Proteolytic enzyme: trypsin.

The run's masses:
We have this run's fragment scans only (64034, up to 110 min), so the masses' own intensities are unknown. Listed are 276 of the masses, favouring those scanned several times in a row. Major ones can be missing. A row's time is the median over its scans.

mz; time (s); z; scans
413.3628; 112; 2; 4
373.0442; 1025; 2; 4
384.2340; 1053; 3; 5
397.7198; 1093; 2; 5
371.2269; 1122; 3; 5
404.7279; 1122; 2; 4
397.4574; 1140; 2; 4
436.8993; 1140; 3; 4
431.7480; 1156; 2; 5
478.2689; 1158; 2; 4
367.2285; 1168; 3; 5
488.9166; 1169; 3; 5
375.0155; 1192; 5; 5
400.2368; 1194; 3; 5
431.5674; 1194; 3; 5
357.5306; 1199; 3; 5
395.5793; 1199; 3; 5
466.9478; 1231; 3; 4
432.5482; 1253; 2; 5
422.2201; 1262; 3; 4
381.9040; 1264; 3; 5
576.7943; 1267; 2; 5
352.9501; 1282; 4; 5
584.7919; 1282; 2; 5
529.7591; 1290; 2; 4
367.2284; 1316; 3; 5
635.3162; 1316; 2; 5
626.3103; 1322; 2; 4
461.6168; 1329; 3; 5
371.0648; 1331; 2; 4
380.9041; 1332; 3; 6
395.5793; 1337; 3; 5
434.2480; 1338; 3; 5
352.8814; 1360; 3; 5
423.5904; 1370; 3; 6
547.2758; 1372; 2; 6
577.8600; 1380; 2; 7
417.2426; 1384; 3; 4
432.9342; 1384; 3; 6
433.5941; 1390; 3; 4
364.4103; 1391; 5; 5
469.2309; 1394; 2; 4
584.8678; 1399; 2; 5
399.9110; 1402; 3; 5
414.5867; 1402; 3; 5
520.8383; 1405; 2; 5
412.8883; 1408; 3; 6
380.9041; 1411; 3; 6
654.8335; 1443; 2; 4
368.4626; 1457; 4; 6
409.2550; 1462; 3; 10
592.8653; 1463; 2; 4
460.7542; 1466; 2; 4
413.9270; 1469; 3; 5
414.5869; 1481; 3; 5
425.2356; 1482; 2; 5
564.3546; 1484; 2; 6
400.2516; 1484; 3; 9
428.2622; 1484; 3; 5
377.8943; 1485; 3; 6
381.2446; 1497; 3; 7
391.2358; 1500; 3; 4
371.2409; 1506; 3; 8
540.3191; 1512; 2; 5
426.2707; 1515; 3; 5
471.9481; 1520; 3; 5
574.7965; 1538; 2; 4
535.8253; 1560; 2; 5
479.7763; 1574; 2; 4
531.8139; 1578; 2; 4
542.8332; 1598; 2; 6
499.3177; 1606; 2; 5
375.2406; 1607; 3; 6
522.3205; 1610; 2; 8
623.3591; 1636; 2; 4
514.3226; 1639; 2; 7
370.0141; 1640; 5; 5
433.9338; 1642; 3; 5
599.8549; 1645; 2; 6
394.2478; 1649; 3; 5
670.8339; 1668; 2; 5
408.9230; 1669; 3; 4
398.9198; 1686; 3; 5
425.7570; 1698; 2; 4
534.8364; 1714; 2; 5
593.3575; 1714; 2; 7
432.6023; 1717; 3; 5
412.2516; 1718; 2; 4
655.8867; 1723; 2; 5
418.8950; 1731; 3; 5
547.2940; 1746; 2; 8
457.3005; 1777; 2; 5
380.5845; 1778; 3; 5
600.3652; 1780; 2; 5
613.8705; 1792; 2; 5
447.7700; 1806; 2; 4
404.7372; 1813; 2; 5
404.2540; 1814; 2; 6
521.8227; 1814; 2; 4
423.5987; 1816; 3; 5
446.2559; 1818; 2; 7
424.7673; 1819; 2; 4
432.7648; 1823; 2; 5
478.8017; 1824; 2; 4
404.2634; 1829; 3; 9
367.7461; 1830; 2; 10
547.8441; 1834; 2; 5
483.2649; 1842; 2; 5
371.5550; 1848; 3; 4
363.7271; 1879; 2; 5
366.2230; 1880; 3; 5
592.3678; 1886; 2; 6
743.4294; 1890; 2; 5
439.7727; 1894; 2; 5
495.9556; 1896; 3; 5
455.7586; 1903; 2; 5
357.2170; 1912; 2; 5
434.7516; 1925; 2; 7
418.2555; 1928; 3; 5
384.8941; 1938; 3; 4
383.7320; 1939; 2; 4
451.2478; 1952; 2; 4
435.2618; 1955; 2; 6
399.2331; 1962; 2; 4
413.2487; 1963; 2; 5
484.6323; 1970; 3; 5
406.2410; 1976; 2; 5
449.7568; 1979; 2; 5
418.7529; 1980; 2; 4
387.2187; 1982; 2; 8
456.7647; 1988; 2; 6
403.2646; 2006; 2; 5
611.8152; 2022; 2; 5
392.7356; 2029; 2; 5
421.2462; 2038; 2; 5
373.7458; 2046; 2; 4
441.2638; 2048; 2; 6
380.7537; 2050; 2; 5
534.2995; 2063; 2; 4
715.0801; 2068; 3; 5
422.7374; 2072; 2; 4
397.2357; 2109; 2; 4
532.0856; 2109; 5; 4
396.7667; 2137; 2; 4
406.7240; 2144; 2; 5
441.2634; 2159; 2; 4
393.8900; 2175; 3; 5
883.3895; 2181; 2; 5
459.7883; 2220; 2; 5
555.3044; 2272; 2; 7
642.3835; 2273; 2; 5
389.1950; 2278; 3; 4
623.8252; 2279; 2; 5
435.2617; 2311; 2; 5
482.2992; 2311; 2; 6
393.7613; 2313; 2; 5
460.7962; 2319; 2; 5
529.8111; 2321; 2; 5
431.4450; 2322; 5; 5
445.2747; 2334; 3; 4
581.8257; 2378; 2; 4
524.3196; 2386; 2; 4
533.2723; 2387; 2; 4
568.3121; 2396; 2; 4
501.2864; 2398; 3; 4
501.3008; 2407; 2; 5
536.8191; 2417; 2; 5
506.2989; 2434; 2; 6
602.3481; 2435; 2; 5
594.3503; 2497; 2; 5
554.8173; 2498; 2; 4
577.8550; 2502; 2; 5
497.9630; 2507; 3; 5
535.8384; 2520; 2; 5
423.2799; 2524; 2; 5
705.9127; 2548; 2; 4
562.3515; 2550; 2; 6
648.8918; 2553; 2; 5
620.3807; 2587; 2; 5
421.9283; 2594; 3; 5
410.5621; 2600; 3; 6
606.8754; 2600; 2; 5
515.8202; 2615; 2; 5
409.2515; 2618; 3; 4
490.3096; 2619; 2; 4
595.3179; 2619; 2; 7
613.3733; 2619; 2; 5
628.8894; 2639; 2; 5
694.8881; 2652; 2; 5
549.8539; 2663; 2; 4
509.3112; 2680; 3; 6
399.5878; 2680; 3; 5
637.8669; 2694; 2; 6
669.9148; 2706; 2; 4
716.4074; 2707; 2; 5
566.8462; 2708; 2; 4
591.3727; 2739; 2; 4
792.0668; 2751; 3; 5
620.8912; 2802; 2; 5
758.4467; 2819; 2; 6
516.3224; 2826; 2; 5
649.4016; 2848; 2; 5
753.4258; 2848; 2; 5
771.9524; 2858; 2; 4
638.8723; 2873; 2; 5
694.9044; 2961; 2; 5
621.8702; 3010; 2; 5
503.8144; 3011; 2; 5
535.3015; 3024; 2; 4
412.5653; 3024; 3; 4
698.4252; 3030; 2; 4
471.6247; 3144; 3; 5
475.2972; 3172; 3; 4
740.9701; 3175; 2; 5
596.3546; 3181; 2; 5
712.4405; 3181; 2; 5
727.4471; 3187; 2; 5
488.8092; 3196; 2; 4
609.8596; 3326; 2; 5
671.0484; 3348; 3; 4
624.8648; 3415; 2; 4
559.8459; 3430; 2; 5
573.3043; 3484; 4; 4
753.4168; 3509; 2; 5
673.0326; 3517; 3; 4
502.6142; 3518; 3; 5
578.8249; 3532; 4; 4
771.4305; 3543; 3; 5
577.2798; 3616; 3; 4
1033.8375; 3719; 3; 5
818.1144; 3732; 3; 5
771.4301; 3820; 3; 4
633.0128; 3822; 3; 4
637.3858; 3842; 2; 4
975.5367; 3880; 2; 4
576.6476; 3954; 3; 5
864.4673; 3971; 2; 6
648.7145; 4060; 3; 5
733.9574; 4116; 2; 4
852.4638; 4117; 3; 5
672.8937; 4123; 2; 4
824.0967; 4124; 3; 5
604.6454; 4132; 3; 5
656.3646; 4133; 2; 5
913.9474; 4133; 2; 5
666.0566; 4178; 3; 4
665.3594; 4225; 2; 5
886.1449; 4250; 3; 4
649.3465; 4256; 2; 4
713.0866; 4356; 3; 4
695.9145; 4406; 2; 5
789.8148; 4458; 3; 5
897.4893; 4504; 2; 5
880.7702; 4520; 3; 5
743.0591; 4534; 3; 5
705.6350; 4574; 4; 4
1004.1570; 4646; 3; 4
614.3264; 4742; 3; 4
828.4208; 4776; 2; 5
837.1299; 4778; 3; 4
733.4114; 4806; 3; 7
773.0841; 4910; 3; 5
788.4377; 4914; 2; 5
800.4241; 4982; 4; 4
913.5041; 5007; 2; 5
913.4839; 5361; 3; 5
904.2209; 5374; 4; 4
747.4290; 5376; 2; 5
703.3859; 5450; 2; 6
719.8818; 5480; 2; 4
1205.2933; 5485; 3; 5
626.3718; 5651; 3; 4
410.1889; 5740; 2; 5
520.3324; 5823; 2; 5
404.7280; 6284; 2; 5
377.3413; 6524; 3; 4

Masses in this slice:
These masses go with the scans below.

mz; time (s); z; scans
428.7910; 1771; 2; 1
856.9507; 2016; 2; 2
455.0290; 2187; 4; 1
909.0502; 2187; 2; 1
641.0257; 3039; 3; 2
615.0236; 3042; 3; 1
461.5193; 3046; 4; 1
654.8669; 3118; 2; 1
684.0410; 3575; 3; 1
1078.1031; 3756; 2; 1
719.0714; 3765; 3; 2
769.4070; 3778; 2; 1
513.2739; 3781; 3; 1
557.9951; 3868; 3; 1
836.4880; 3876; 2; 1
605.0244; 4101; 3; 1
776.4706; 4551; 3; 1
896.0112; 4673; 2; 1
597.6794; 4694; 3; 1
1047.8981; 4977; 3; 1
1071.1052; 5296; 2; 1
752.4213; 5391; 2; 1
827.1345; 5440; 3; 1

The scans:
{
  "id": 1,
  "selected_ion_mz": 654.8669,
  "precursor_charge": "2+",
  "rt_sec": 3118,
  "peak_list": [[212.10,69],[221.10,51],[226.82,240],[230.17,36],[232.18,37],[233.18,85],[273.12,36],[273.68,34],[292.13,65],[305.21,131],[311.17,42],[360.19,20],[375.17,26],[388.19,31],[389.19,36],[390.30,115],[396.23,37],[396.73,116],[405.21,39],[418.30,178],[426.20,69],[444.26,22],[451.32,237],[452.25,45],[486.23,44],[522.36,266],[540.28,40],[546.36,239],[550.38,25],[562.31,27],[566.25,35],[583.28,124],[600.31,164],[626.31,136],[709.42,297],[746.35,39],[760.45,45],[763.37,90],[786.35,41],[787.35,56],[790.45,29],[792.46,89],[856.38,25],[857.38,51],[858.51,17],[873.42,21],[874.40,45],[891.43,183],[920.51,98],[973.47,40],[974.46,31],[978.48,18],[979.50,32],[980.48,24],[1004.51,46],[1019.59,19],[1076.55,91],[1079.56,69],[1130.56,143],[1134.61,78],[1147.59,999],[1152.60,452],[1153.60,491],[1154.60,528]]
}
Marked peaks:
  600.31 y5
  763.37 y6 +Y
  891.43 y7 +Q
  418.30 b1 +(tmtpro)-I
  546.36 b2 +Q
  709.42 b3 +Y
  920.51 b5 +PN
  1019.59 b6 +V
  1134.61 b7 +D
  273.12 y2-NH3
  486.23 y4-NH3
  583.28 y5-NH3
  746.35 y6-NH3
  873.42 y7-H2O
  874.40 y7-NH3
  390.30 a1
  311.17 int. PNV
  375.17 int. YPN
  426.20 int. PNVD
  305.21 tag ion
Potential peptides:
#1 (tmtpro)-IQYPNVDR (0.99)

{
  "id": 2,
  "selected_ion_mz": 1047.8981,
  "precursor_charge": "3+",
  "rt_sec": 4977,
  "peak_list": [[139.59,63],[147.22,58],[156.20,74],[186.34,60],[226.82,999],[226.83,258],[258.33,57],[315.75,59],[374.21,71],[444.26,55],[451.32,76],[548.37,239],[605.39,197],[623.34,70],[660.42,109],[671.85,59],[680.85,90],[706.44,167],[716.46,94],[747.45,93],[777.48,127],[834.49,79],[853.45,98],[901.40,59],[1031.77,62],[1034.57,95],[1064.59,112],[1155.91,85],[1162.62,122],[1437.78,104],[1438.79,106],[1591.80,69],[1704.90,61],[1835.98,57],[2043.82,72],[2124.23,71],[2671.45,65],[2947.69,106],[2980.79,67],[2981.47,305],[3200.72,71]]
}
Marked peaks:
  451.32 y1 +K(tmtpro)
  548.37 y2 +P
  605.39 y3 +G
  706.44 y4 +T
  777.48 y5 +A
  1064.59 y8 +TAD
  1437.78 y11 +PYI
  660.42 b3 +(tmtpro)-IEL
  747.45 b4 +S
  834.49 b5 +S
  1034.57 b7 +AQ(deam)
  1162.62 b8 +Q
  1591.80 b12
  1704.90 b13 +L
  374.21 int. LPY
  1438.79 y11 isotope
Potential peptides:
#1 (tmtpro)-IELSSAQ(deam)QTDVNLPYITADATGPK(tmtpro) (0.95)

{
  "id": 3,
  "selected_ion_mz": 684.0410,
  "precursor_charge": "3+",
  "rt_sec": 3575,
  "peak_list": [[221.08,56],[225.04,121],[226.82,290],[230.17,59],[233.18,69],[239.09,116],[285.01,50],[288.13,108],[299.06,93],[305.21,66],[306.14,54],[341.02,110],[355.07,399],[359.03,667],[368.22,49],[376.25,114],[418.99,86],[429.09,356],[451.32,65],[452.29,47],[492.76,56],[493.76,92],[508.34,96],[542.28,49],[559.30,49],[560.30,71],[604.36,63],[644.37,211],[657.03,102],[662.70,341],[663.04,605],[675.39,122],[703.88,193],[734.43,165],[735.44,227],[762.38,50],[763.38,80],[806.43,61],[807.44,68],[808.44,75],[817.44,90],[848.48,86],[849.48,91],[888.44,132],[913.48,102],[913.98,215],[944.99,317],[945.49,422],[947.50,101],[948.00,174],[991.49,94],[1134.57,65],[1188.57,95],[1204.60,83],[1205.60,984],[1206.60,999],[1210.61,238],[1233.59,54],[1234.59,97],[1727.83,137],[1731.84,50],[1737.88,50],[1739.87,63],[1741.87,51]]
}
Marked peaks:
  644.37 y5
  888.44 y7 +EN(deam)
  452.29 b1 +(tmtpro)-F
  703.88 b6++
  817.44 b8++ +VQ
  305.21 tag ion
Potential peptides:
#1 (tmtpro)-FYK(tmtpro)DEN(deam)VQLER (0.40)

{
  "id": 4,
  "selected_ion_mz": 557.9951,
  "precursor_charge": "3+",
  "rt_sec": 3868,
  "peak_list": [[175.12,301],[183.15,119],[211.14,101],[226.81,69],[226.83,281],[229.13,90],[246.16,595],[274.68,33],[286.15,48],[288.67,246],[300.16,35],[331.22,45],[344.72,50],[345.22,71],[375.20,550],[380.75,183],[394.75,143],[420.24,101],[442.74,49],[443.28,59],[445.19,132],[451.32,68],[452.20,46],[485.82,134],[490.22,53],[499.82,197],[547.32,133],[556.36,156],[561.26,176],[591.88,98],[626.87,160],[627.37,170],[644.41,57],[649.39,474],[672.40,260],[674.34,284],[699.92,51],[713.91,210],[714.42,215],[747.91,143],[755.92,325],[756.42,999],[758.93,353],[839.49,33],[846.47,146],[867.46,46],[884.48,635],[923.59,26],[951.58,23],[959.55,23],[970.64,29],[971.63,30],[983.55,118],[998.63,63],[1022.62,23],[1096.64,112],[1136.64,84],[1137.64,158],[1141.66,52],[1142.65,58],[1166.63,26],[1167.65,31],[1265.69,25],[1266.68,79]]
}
Marked peaks:
  175.12 y1 +R
  246.16 y2 +A
  375.20 y3 +E
  490.22 y4 +D
  561.26 y5 +A
  674.34 y6 +I
  884.48 y8 +PI
  442.74 y8++
  983.55 y9 +V
  1096.64 y10 +L
  626.87 y11++ +R
  420.24 b1 +(tmtpro)-D
  288.67 b2++ +R
  345.22 b3++ +L
  394.75 b4++ +V
  443.28 b5++ +P
  998.63 b6 +I
  499.82 b6++
  556.36 b7++ +I
  591.88 b8++ +A
  649.39 b9++ +D
  713.91 b10++ +E
  229.13 y2-NH3
  867.46 y8-NH3
  672.40 b3-NH3
  970.64 a6
  183.15 int. PI-CO
  211.14 int. PI
  300.16 int. IAD
  627.37 y11++ isotope
  714.42 b10++ isotope
  971.63 a6 isotope
Potential peptides:
#1 (tmtpro)-DRLVPIIADEAR (0.99)

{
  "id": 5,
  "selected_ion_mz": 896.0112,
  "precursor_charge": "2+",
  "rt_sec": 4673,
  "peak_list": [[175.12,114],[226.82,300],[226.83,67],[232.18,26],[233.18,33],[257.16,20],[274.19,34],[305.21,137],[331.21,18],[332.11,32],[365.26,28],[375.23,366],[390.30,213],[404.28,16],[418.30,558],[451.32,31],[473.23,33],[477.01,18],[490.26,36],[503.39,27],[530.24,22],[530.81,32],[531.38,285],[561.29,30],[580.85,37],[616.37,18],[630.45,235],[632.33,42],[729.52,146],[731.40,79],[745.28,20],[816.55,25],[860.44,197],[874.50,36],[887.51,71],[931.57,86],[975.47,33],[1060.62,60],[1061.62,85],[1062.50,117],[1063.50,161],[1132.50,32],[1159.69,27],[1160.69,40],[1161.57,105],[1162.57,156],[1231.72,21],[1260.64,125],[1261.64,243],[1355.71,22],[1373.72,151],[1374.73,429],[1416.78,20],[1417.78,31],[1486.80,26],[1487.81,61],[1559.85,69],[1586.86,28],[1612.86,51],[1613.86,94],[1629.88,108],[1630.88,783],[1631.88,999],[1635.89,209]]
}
Marked peaks:
  175.12 y1 +R
  274.19 y2 +V
  375.23 y3 +T
  490.26 y4 +D
  561.29 y5 +A
  632.33 y6 +A
  731.40 y7 +V
  860.44 y8 +E
  975.47 y9 +D
  1062.50 y10 +S
  1161.57 y11 +V
  1260.64 y12 +V
  1373.72 y13 +I
  418.30 b1 +(tmtpro)-I
  531.38 b2 +I
  630.45 b3 +V
  729.52 b4 +V
  816.55 b5 +S
  931.57 b6 +D
  1060.62 b7 +E
  1159.69 b8 +V
  1416.78 b11 +AAD
  257.16 y2-NH3
  473.23 y4-NH3
  1355.71 y13-H2O
  390.30 a1
  503.39 a2
  332.11 int. SDE
  305.21 tag ion
  1417.78 b11 isotope
Potential peptides:
#1 (tmtpro)-IIVVSDEVAADTVR (0.99)

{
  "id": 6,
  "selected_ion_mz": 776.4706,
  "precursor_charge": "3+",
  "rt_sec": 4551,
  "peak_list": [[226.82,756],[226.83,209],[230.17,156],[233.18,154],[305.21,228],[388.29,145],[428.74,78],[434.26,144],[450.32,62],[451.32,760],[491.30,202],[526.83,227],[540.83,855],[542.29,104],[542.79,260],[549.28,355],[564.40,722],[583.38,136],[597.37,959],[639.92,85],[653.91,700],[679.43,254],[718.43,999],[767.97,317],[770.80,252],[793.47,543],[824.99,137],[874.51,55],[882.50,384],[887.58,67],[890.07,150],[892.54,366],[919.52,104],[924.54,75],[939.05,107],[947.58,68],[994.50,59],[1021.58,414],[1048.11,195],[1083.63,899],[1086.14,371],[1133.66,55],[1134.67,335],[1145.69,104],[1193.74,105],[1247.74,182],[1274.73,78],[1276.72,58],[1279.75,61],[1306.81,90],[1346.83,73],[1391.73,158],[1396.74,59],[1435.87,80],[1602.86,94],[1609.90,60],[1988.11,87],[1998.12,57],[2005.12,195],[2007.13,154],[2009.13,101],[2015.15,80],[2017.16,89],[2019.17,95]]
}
Marked peaks:
  451.32 y1 +K(tmtpro)
  564.40 y2 +L
  679.43 y3 +D
  793.47 y4 +N
  892.54 y5 +V
  1021.58 y6 +E
  1134.67 y7 +L
  1247.74 y8 +I
  1346.83 y9 +V
  890.07 y10++ +K(tmtpro)
  947.58 y11++ +D
  434.26 b1 +(tmtpro)-E
  549.28 b2 +D
  491.30 b3++ +K(tmtpro)
  540.83 b4++ +V
  1193.74 b5 +I
  597.37 b5++
  1306.81 b6 +L
  653.91 b6++
  1435.87 b7 +E
  718.43 b7++
  767.97 b8++ +V
  824.99 b9++ +N
  882.50 b10++ +D
  939.05 b11++ +L
  770.80 p-NH3+++
  305.21 tag ion
Potential peptides:
#1 (tmtpro)-EDK(tmtpro)VILEVNDLK(tmtpro) (0.99)

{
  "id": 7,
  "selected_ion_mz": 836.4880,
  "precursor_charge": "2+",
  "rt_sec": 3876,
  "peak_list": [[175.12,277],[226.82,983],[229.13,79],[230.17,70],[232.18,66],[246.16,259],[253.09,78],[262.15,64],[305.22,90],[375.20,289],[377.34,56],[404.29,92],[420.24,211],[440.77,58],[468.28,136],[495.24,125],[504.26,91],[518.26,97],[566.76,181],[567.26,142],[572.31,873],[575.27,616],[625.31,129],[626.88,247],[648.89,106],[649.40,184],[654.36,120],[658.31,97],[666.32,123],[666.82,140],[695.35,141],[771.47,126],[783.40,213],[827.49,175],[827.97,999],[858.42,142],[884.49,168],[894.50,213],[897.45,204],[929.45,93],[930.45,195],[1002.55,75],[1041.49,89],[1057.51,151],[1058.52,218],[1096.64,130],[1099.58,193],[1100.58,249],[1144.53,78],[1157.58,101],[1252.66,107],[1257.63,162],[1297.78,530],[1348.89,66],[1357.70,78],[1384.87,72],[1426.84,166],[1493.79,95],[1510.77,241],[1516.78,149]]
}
The same neutral mass as scan 4, at another charge and at about the same time. Shared peaks include that scan's b1, b9++, y1, y2, y3, y8, y10 and y11++.
Marked peaks:
  175.12 y1 +R
  246.16 y2 +A
  375.20 y3 +E
  884.49 y8
  1096.64 y10 +LV
  626.88 y11++ +R
  420.24 b1 +(tmtpro)-D
  1297.78 b9
  649.40 b9++
  1426.84 b10 +E
  229.13 y2-NH3
  771.47 b4-NH3
  827.49 p-H2O++
  827.97 p-NH3++
  305.22 tag ion
Potential peptides:
#1 (tmtpro)-DRLVPIIADEAR (0.98)
Likely also present: (tmtpro)-YWENHDVTVQAYSSAQFR, charge 3, m/z 835.74; its peaks: b2 654.36, y6 695.35, b3 783.40, y7 858.42, b4 897.45, y8 929.45, y9 1057.51, y11 1257.63

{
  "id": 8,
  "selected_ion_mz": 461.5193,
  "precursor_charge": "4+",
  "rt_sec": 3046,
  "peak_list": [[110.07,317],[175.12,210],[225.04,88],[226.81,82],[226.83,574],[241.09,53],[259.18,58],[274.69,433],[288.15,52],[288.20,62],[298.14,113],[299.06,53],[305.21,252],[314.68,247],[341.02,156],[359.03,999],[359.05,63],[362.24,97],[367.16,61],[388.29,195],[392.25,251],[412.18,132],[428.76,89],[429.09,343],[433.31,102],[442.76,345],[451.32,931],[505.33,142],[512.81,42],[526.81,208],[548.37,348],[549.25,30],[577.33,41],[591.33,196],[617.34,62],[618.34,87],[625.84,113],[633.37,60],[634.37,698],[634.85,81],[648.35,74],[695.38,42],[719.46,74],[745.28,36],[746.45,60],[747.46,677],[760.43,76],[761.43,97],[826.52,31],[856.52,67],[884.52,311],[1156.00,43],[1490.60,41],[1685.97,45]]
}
Marked peaks:
  451.32 y1 +K(tmtpro)
  548.37 y2 +P
  274.69 y2++
  392.25 b1 +(tmtpro)-S
  505.33 b2 +I
  634.37 b3 +E
  747.46 b4 +I
  884.52 b5 +H
  442.76 b5++
  526.81 b7++ +PA
  591.33 b8++ +E
  648.35 b9++ +N
  433.31 y1-H2O
  719.46 a4
  856.52 a5
  298.14 int. PAE
  412.18 int. PAEN
  110.07 imm H
  305.21 tag ion
Potential peptides:
#1 (tmtpro)-SIEIHPAENPK(tmtpro) (0.99)

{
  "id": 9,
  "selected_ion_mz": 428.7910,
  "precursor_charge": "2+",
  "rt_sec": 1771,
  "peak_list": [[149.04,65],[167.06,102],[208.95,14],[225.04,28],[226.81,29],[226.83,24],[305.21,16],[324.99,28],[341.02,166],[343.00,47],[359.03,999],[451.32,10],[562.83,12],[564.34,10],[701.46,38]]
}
Marked peaks: no assignments
Potential peptides: not identified

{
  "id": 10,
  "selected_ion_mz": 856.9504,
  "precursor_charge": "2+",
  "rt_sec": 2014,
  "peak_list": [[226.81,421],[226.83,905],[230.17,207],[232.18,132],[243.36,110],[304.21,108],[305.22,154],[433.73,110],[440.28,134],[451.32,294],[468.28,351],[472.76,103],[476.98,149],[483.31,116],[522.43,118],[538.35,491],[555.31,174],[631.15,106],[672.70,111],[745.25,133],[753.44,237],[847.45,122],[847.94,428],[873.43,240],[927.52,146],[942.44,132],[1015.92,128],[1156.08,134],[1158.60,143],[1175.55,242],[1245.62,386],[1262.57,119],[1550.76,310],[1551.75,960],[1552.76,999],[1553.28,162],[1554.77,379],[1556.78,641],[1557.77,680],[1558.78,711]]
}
Marked peaks:
  451.32 y1 +K(tmtpro)
  538.35 y2 +S
  753.44 y4 +SQ
  1158.60 y9
  1245.62 y10 +S
  468.28 b1 +(tmtpro)-Y
  555.31 b2 +S
  873.43 b6
  1175.55 b9 +SSQ
  942.44 b7-H2O
  440.28 a1
  847.94 p-H2O++
  305.22 tag ion
Potential peptides:
#1 (tmtpro)-YSSSGSSSQSK(tmtpro) (0.99)

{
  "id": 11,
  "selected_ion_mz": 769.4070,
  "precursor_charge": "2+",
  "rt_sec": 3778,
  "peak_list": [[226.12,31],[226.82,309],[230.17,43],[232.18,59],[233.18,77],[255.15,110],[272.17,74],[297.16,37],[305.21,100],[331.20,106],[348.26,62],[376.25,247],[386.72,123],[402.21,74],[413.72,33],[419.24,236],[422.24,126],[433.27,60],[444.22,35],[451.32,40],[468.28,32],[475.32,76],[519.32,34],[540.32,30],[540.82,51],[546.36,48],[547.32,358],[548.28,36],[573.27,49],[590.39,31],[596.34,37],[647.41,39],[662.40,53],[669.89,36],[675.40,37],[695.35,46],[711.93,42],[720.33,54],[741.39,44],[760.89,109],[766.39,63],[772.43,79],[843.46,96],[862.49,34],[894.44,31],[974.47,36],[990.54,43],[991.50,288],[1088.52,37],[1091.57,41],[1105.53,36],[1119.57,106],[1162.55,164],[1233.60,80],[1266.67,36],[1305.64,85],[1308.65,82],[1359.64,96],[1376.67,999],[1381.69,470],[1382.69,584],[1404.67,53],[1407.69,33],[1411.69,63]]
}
Marked peaks:
  272.17 y2 +PR
  419.24 y3 +F
  548.28 y4 +E
  695.35 y5 +F
  766.39 y6 +A
  894.44 y7 +Q
  991.50 y8 +P
  376.25 b1 +(tmtpro)-A
  433.27 b2 +G
  547.32 b3 +N
  772.43 b5 +PQ
  843.46 b6 +A
  990.54 b7 +F
  1119.57 b8 +E
  255.15 y2-NH3
  402.21 y3-NH3
  974.47 y8-NH3
  1088.52 y9-NH3
  573.27 y10-NH3++
  348.26 a1
  519.32 a3
  1091.57 a8
  760.89 p-NH3++
  297.16 int. PQA
  444.22 int. PQAF
  720.33 int. PQAFEF
  305.21 tag ion
Potential peptides:
#1 (tmtpro)-AGNPQAFEFPR (0.99)

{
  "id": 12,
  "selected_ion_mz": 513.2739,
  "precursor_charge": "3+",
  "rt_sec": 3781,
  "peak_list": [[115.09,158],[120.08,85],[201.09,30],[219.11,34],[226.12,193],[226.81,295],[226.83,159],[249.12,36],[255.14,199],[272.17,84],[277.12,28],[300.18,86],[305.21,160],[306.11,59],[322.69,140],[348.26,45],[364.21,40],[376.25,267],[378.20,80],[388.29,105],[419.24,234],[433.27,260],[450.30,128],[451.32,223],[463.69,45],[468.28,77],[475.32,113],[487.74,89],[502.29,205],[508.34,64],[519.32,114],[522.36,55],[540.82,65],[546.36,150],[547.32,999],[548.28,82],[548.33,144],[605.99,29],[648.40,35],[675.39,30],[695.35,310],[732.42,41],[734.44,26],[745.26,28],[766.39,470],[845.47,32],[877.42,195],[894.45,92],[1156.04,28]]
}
Same neutral mass as scan 11, in a different charge state and at about the same time. Shared peaks include scan 11's b2, b3, y2, y3, y4, y5, y6 and y7.
Marked peaks:
  272.17 y2 +PR
  419.24 y3 +F
  548.28 y4 +E
  695.35 y5 +F
  766.39 y6 +A
  894.45 y7 +Q
  376.25 b1 +(tmtpro)-A
  433.27 b2 +G
  547.32 b3 +N
  255.14 y2-NH3
  877.42 y7-NH3
  487.74 y8-NH3++
  348.26 a1
  519.32 a3
  219.11 int. AF
  226.12 int. PQ
  249.12 int. FE-CO
  277.12 int. FE
  120.08 imm F
  305.21 tag ion
Potential peptides:
#1 (tmtpro)-AGNPQAFEFPR (0.99)

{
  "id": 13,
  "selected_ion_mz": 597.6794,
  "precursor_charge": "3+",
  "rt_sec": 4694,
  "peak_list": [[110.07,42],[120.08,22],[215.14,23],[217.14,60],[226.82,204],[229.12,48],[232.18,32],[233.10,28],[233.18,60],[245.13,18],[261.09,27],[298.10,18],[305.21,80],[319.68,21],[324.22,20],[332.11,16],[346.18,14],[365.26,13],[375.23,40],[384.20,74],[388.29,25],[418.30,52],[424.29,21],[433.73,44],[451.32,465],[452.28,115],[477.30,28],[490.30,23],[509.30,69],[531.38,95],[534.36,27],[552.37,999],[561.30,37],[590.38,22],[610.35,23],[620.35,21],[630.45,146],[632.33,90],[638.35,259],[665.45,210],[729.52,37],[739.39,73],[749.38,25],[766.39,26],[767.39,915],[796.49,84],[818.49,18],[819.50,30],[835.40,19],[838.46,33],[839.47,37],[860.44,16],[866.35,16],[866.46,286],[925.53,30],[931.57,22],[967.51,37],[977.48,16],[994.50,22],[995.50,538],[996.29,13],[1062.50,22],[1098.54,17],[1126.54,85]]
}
The same neutral mass as scan 5, at another charge and at about the same time. Shared peaks include that scan's b3, b4, b6, y3, y5, y6, y8 and y10.
Marked peaks:
  375.23 y3 +TVR
  561.30 y5 +AD
  632.33 y6 +A
  860.44 y8 +EV
  1062.50 y10 +SD
  418.30 b1 +(tmtpro)-I
  531.38 b2 +I
  630.45 b3 +V
  729.52 b4 +V
  931.57 b6 +SD
  305.21 tag ion
Potential peptides:
#1 (tmtpro)-IIVVSDEVAADTVR (0.90)
Likely also present: (tmtpro)-FGEEVEMITK(tmtpro), charge 3, m/z 597.67; its peaks: y1 451.32, b2 509.30, y2 552.37, b3 638.35, y3 665.45, b4 767.39, y4 796.49, b5 866.46, y5 925.53, b6 995.50, b7 1126.54

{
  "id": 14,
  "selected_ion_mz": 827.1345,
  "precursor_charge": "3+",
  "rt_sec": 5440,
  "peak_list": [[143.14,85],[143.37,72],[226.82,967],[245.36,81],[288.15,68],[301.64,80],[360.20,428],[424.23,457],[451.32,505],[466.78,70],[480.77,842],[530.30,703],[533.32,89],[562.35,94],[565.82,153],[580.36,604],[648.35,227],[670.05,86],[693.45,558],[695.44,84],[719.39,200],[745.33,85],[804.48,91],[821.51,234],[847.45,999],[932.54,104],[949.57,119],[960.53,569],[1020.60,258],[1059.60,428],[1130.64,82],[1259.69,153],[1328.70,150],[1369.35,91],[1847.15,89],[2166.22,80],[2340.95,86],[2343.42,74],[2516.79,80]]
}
Marked peaks:
  451.32 y1 +K(tmtpro)
  580.36 y2 +E
  693.45 y3 +L
  821.51 y4 +Q
  949.57 y5 +Q
  1020.60 y6 +A
  533.32 b2 +(tmtpro)-DL
  648.35 b3 +D
  719.39 b4 +A
  847.45 b5 +Q
  960.53 b6 +L
  1059.60 b7 +V
  1130.64 b8 +A
  1259.69 b9 +E
  562.35 y2-H2O
  804.48 y4-NH3
  932.54 y5-NH3
  1328.70 b10-H2O
Potential peptides:
#1 (tmtpro)-DLDAQLVAESIAQQLEK(tmtpro) (0.99)

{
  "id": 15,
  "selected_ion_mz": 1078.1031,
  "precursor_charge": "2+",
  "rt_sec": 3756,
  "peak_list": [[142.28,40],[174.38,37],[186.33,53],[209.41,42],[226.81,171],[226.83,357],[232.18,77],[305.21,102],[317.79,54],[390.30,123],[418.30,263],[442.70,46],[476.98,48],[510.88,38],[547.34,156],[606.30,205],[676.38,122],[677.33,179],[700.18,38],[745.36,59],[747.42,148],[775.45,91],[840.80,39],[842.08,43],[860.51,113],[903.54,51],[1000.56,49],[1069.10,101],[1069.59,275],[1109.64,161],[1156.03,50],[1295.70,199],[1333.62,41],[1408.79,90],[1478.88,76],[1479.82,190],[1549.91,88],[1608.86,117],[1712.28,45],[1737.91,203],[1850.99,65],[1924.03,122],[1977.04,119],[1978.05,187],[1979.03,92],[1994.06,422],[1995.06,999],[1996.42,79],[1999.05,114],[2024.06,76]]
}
Marked peaks:
  606.30 y5
  677.33 y6 +A
  1109.64 y7 +K(tmtpro)
  1295.70 y9 +GE
  1408.79 y10 +L
  1479.82 y11 +A
  1608.86 y12 +E
  1737.91 y13 +E
  418.30 b1 +(tmtpro)-I
  547.34 b2 +E
  676.38 b3 +E
  747.42 b4 +A
  860.51 b5 +L
  1478.88 b8 +GEK(tmtpro)
  1549.91 b9 +A
  775.45 b9++
  390.30 a1
  1069.10 p-H2O++
  1069.59 p-NH3++
  305.21 tag ion
Potential peptides:
#1 (tmtpro)-IEEALGEK(tmtpro)APYNGR (0.99)

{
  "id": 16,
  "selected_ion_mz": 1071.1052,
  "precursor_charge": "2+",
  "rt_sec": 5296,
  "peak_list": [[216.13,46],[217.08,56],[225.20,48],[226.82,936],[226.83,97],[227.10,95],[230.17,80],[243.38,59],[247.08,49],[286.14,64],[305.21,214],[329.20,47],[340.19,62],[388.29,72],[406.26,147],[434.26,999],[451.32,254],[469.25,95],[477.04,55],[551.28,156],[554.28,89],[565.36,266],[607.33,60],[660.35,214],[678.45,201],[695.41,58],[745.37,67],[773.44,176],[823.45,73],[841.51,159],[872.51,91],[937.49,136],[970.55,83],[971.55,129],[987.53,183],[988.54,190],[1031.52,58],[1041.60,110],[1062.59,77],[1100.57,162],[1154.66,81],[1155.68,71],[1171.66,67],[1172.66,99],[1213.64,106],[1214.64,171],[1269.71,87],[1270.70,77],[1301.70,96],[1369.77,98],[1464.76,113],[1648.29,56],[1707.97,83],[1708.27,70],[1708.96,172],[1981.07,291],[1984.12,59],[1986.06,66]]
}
Marked peaks:
  451.32 y1 +K(tmtpro)
  565.36 y2 +N
  678.45 y3 +L
  841.51 y4 +Y
  970.55 y5 +E
  1041.60 y6 +A
  1154.66 y7 +L
  1269.71 y8 +D
  434.26 b1 +(tmtpro)-E
  660.35 b3 +PE
  773.44 b4 +I
  872.51 b5 +V
  987.53 b6 +D
  1171.66 b8 +LA
  406.26 a1
  1062.59 p-NH3++
  227.10 int. PE
  340.19 int. PEI
  554.28 int. PEIVD
  305.21 tag ion
  988.54 b6 isotope
Potential peptides:
#1 (tmtpro)-EPEIVDLAEYLNK(tmtpro) (0.99)

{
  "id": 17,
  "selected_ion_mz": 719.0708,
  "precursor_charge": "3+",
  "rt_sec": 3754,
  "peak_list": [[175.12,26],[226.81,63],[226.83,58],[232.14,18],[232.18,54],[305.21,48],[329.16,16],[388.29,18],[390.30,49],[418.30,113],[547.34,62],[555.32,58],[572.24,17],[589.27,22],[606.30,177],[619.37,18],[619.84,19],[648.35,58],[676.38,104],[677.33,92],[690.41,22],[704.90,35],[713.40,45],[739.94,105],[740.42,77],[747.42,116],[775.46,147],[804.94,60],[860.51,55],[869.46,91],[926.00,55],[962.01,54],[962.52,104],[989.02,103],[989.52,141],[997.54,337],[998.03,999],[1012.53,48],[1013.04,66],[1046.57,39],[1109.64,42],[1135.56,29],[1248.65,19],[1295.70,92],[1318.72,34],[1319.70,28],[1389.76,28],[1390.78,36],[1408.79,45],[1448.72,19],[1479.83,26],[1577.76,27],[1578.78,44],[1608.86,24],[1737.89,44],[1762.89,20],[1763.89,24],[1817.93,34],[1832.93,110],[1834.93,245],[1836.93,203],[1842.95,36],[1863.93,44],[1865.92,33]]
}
The same neutral mass as scan 15, at another charge and at about the same time. The peaks in common include scan 15's y5, y6, y7, y9, y10, y11, y12 and y13.
Marked peaks:
  175.12 y1 +R
  232.14 y2 +G
  606.30 y5 +PYN
  677.33 y6 +A
  1109.64 y7 +K(tmtpro)
  555.32 y7++
  619.84 y8++ +E
  1295.70 y9 +G
  648.35 y9++
  1408.79 y10 +L
  704.90 y10++
  1479.83 y11 +A
  740.42 y11++
  1608.86 y12 +E
  804.94 y12++
  1737.89 y13 +E
  869.46 y13++
  418.30 b1 +(tmtpro)-I
  547.34 b2 +E
  676.38 b3 +E
  747.42 b4 +A
  860.51 b5 +L
  1046.57 b7 +GE
  739.94 b8++ +K(tmtpro)
  775.46 b9++ +A
  329.16 y3-NH3
  589.27 y5-NH3
  1390.78 y10-H2O
  390.30 a1
  713.40 p-NH3+++
  619.37 int. GEK(tmtpro)
  690.41 int. GEK(tmtpro)A
  305.21 tag ion
Potential peptides:
#1 (tmtpro)-IEEALGEK(tmtpro)APYNGR (0.99)

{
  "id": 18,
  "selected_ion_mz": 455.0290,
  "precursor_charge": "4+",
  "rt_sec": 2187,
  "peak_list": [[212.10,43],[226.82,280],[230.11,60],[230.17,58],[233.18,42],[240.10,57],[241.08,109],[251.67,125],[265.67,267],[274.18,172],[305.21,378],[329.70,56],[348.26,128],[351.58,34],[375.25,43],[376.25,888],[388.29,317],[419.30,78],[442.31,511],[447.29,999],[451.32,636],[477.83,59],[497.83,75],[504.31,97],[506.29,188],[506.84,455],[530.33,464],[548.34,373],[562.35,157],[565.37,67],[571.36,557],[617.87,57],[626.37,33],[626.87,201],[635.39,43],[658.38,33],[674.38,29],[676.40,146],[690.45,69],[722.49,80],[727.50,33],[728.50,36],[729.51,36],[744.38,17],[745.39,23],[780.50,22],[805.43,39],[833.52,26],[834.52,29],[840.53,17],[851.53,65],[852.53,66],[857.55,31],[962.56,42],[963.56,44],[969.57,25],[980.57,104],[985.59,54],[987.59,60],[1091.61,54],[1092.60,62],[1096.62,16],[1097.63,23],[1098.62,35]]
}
Marked peaks:
  451.32 y1 +K(tmtpro)
  442.31 y2++ +K(tmtpro)
  506.84 y3++ +E
  571.36 y4++ +E
  635.39 y5++ +Q
  376.25 b1 +(tmtpro)-A
  447.29 b2 +A
  548.34 b3 +T
  676.40 b4 +Q
  805.43 b5 +E
  497.83 y3-H2O++
  562.35 y4-H2O++
  626.87 y5-NH3++
  530.33 b3-H2O
  658.38 b4-H2O
  348.26 a1
  419.30 a2
  212.10 int. TQ-H2O
  230.11 int. TQ
  305.21 tag ion
Potential peptides:
#1 (tmtpro)-AATQEEK(tmtpro)K(tmtpro) (0.99)

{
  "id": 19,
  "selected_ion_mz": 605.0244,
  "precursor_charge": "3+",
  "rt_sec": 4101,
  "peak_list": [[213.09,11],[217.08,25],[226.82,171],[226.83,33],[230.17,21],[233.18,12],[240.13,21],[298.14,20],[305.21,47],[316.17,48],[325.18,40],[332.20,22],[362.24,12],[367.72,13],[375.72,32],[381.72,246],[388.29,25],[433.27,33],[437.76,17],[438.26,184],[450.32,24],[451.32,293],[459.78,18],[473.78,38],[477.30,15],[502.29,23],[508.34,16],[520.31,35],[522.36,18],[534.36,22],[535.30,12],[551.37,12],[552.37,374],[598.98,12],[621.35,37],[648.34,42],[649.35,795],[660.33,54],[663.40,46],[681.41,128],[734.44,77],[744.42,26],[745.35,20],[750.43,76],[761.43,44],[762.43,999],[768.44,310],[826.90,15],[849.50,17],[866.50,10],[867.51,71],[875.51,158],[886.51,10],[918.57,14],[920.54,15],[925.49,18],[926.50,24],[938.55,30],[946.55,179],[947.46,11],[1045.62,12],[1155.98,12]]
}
Marked peaks:
  451.32 y1 +K(tmtpro)
  552.37 y2 +T
  681.41 y3 +E
  768.44 y4 +S
  867.51 y5 +V
  938.55 y6 +A
  362.24 b1 +(tmtpro)-G
  433.27 b2 +A
  520.31 b3 +S
  649.35 b4 +E
  762.43 b5 +I
  875.51 b6 +L
  946.55 b7 +A
  1045.62 b8 +V
  534.36 y2-H2O
  663.40 y3-H2O
  332.20 y3-H2O++
  750.43 y4-H2O
  375.72 y4-H2O++
  849.50 y5-H2O
  920.54 y6-H2O
  502.29 b3-H2O
  744.42 b5-H2O
  621.35 a4
  734.44 a5
  217.08 int. SE
  305.21 tag ion
Potential peptides:
#1 (tmtpro)-GASEILAVSETK(tmtpro) (0.99)

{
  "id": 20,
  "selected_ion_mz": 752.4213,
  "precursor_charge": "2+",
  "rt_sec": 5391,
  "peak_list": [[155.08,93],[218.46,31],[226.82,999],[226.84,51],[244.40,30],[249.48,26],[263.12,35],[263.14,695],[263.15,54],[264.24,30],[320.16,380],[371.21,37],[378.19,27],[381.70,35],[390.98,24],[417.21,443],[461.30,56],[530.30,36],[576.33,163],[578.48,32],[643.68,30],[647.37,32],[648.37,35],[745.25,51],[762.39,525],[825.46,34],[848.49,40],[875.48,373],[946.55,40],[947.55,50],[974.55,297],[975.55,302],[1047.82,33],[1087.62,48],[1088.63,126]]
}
Marked peaks:
  263.14 y2 +PF
  320.16 y3 +G
  417.21 y4 +P
  530.30 y5 +L
  461.30 b2 +(tmtpro)-GV
  576.33 b3 +D
  647.37 b4 +A
  762.39 b5 +D
  875.48 b6 +I
  974.55 b7 +V
  1087.62 b8 +L
  946.55 a7
  155.08 int. PG
  975.55 b7 isotope
Potential peptides:
#1 (tmtpro)-GVDADIVLPGPF (0.99)

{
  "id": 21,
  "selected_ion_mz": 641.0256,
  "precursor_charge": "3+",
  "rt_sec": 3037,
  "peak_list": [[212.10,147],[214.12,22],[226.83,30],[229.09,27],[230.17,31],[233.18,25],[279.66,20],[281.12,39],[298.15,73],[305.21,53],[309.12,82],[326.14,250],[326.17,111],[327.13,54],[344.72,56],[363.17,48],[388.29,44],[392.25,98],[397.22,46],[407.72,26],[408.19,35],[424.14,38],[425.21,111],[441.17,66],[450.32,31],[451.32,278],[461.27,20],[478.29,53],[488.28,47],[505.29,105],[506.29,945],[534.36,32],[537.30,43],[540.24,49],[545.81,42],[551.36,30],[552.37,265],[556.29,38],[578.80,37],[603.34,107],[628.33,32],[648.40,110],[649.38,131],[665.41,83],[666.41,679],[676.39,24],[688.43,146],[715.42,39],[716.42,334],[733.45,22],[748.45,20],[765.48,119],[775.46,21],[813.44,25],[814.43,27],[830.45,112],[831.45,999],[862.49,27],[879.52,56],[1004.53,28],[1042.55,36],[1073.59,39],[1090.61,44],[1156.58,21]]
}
Marked peaks:
  451.32 y1 +K(tmtpro)
  552.37 y2 +T
  666.41 y3 +N
  765.48 y4 +V
  879.52 y5 +N
  1090.61 y7 +PN
  545.81 y7++
  392.25 b1 +(tmtpro)-S
  506.29 b2 +N
  603.34 b3 +P
  716.42 b4 +I
  831.45 b5 +D
  1042.55 b7 +PN
  1156.58 b8 +N
  534.36 y2-H2O
  648.40 y3-H2O
  649.38 y3-NH3
  748.45 y4-NH3
  862.49 y5-NH3
  1073.59 y7-NH3
  537.30 y7-NH3++
  488.28 b2-H2O
  813.44 b5-H2O
  814.43 b5-NH3
  478.29 a2
  688.43 a4
  212.10 int. NP
  214.12 int. NV
  229.09 int. NN
  326.14 int. PNN
  326.17 int. PID
  327.13 int. DPN
  425.21 int. PNNV
  441.17 int. DPNN
  305.21 tag ion
Potential peptides:
#1 (tmtpro)-SNPIDPNNVNTK(tmtpro) (0.99)

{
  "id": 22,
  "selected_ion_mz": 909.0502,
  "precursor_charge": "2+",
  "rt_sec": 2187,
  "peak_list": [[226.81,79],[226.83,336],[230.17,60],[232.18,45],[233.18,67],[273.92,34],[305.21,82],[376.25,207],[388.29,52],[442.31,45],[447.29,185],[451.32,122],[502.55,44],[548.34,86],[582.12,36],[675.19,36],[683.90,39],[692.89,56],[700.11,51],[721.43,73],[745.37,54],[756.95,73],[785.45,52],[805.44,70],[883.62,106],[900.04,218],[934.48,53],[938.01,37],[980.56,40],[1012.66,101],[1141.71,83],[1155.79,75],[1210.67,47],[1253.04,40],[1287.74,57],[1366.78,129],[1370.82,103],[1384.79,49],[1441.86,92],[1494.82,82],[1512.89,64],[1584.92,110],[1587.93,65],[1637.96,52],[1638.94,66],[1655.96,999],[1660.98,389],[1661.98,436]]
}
The same neutral mass as scan 18, in a different charge state and at about the same time. Shared peaks include scan 18's b1, b2, b3, b5 and y1.
Marked peaks:
  451.32 y1 +K(tmtpro)
  883.62 y2 +K(tmtpro)
  1012.66 y3 +E
  1141.71 y4 +E
  1370.82 y6 +TQ
  1441.86 y7 +A
  721.43 y7++
  376.25 b1 +(tmtpro)-A
  447.29 b2 +A
  548.34 b3 +T
  805.44 b5 +QE
  934.48 b6 +E
  1366.78 b7 +K(tmtpro)
  683.90 b7++
  900.04 p-H2O++
  305.21 tag ion
Potential peptides:
#1 (tmtpro)-AATQEEK(tmtpro)K(tmtpro) (0.99)

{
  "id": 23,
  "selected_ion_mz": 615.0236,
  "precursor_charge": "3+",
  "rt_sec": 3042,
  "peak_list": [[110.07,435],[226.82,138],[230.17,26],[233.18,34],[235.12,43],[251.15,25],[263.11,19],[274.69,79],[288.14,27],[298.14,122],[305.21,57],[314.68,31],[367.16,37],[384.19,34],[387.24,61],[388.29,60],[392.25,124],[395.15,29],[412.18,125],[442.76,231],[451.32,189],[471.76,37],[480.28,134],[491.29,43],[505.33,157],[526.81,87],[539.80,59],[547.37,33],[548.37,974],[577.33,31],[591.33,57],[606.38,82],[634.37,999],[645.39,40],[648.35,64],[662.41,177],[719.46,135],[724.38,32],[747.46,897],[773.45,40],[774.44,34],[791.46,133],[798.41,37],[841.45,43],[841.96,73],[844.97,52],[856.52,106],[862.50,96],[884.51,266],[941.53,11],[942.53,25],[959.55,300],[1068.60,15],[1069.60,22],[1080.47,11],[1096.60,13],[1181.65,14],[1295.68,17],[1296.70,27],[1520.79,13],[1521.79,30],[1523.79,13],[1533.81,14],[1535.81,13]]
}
The same neutral mass as scan 8, at another charge and at about the same time. Recurring here: that scan's b5, b5++, b7++, b8++, b9++, y1, y2 and y2++.
Marked peaks:
  451.32 y1 +K(tmtpro)
  548.37 y2 +P
  274.69 y2++
  662.41 y3 +N
  791.46 y4 +E
  862.50 y5 +A
  959.55 y6 +P
  480.28 y6++
  1096.60 y7 +H
  392.25 b1 +(tmtpro)-S
  505.33 b2 +I
  634.37 b3 +E
  747.46 b4 +I
  884.51 b5 +H
  442.76 b5++
  491.29 b6++ +P
  526.81 b7++ +A
  1181.65 b8 +E
  591.33 b8++
  1295.68 b9 +N
  648.35 b9++
  645.39 y3-NH3
  773.45 y4-H2O
  941.53 y6-H2O
  942.53 y6-NH3
  471.76 y6-NH3++
  539.80 y7-H2O++
  606.38 a3
  719.46 a4
  856.52 a5
  235.12 int. HP
  251.15 int. IH
  298.14 int. PAE
  412.18 int. PAEN
  110.07 imm H
  305.21 tag ion
  1296.70 b9 isotope
Potential peptides:
#1 (tmtpro)-SIEIHPAENPK(tmtpro) (0.99)

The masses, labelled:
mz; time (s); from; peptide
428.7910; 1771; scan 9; unlabelled
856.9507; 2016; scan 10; (tmtpro)-YSSSGSSSQSK(tmtpro)
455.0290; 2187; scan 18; (tmtpro)-AATQEEK(tmtpro)K(tmtpro)
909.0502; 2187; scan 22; (tmtpro)-AATQEEK(tmtpro)K(tmtpro)
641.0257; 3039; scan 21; (tmtpro)-SNPIDPNNVNTK(tmtpro)
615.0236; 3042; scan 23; (tmtpro)-SIEIHPAENPK(tmtpro)
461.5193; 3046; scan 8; (tmtpro)-SIEIHPAENPK(tmtpro)
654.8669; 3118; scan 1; (tmtpro)-IQYPNVDR
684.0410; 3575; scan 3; (tmtpro)-FYK(tmtpro)DEN(deam)VQLER (only a guess)
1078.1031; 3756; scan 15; (tmtpro)-IEEALGEK(tmtpro)APYNGR
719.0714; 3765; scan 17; (tmtpro)-IEEALGEK(tmtpro)APYNGR
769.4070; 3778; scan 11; (tmtpro)-AGNPQAFEFPR
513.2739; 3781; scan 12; (tmtpro)-AGNPQAFEFPR
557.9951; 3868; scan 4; (tmtpro)-DRLVPIIADEAR
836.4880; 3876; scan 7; (tmtpro)-DRLVPIIADEAR
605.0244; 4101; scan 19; (tmtpro)-GASEILAVSETK(tmtpro)
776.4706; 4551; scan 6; (tmtpro)-EDK(tmtpro)VILEVNDLK(tmtpro)
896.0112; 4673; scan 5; (tmtpro)-IIVVSDEVAADTVR
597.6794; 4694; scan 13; (tmtpro)-IIVVSDEVAADTVR
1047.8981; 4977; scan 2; (tmtpro)-IELSSAQ(deam)QTDVNLPYITADATGPK(tmtpro)
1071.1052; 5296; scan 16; (tmtpro)-EPEIVDLAEYLNK(tmtpro)
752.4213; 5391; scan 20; (tmtpro)-GVDADIVLPGPF
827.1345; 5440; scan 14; (tmtpro)-DLDAQLVAESIAQQLEK(tmtpro)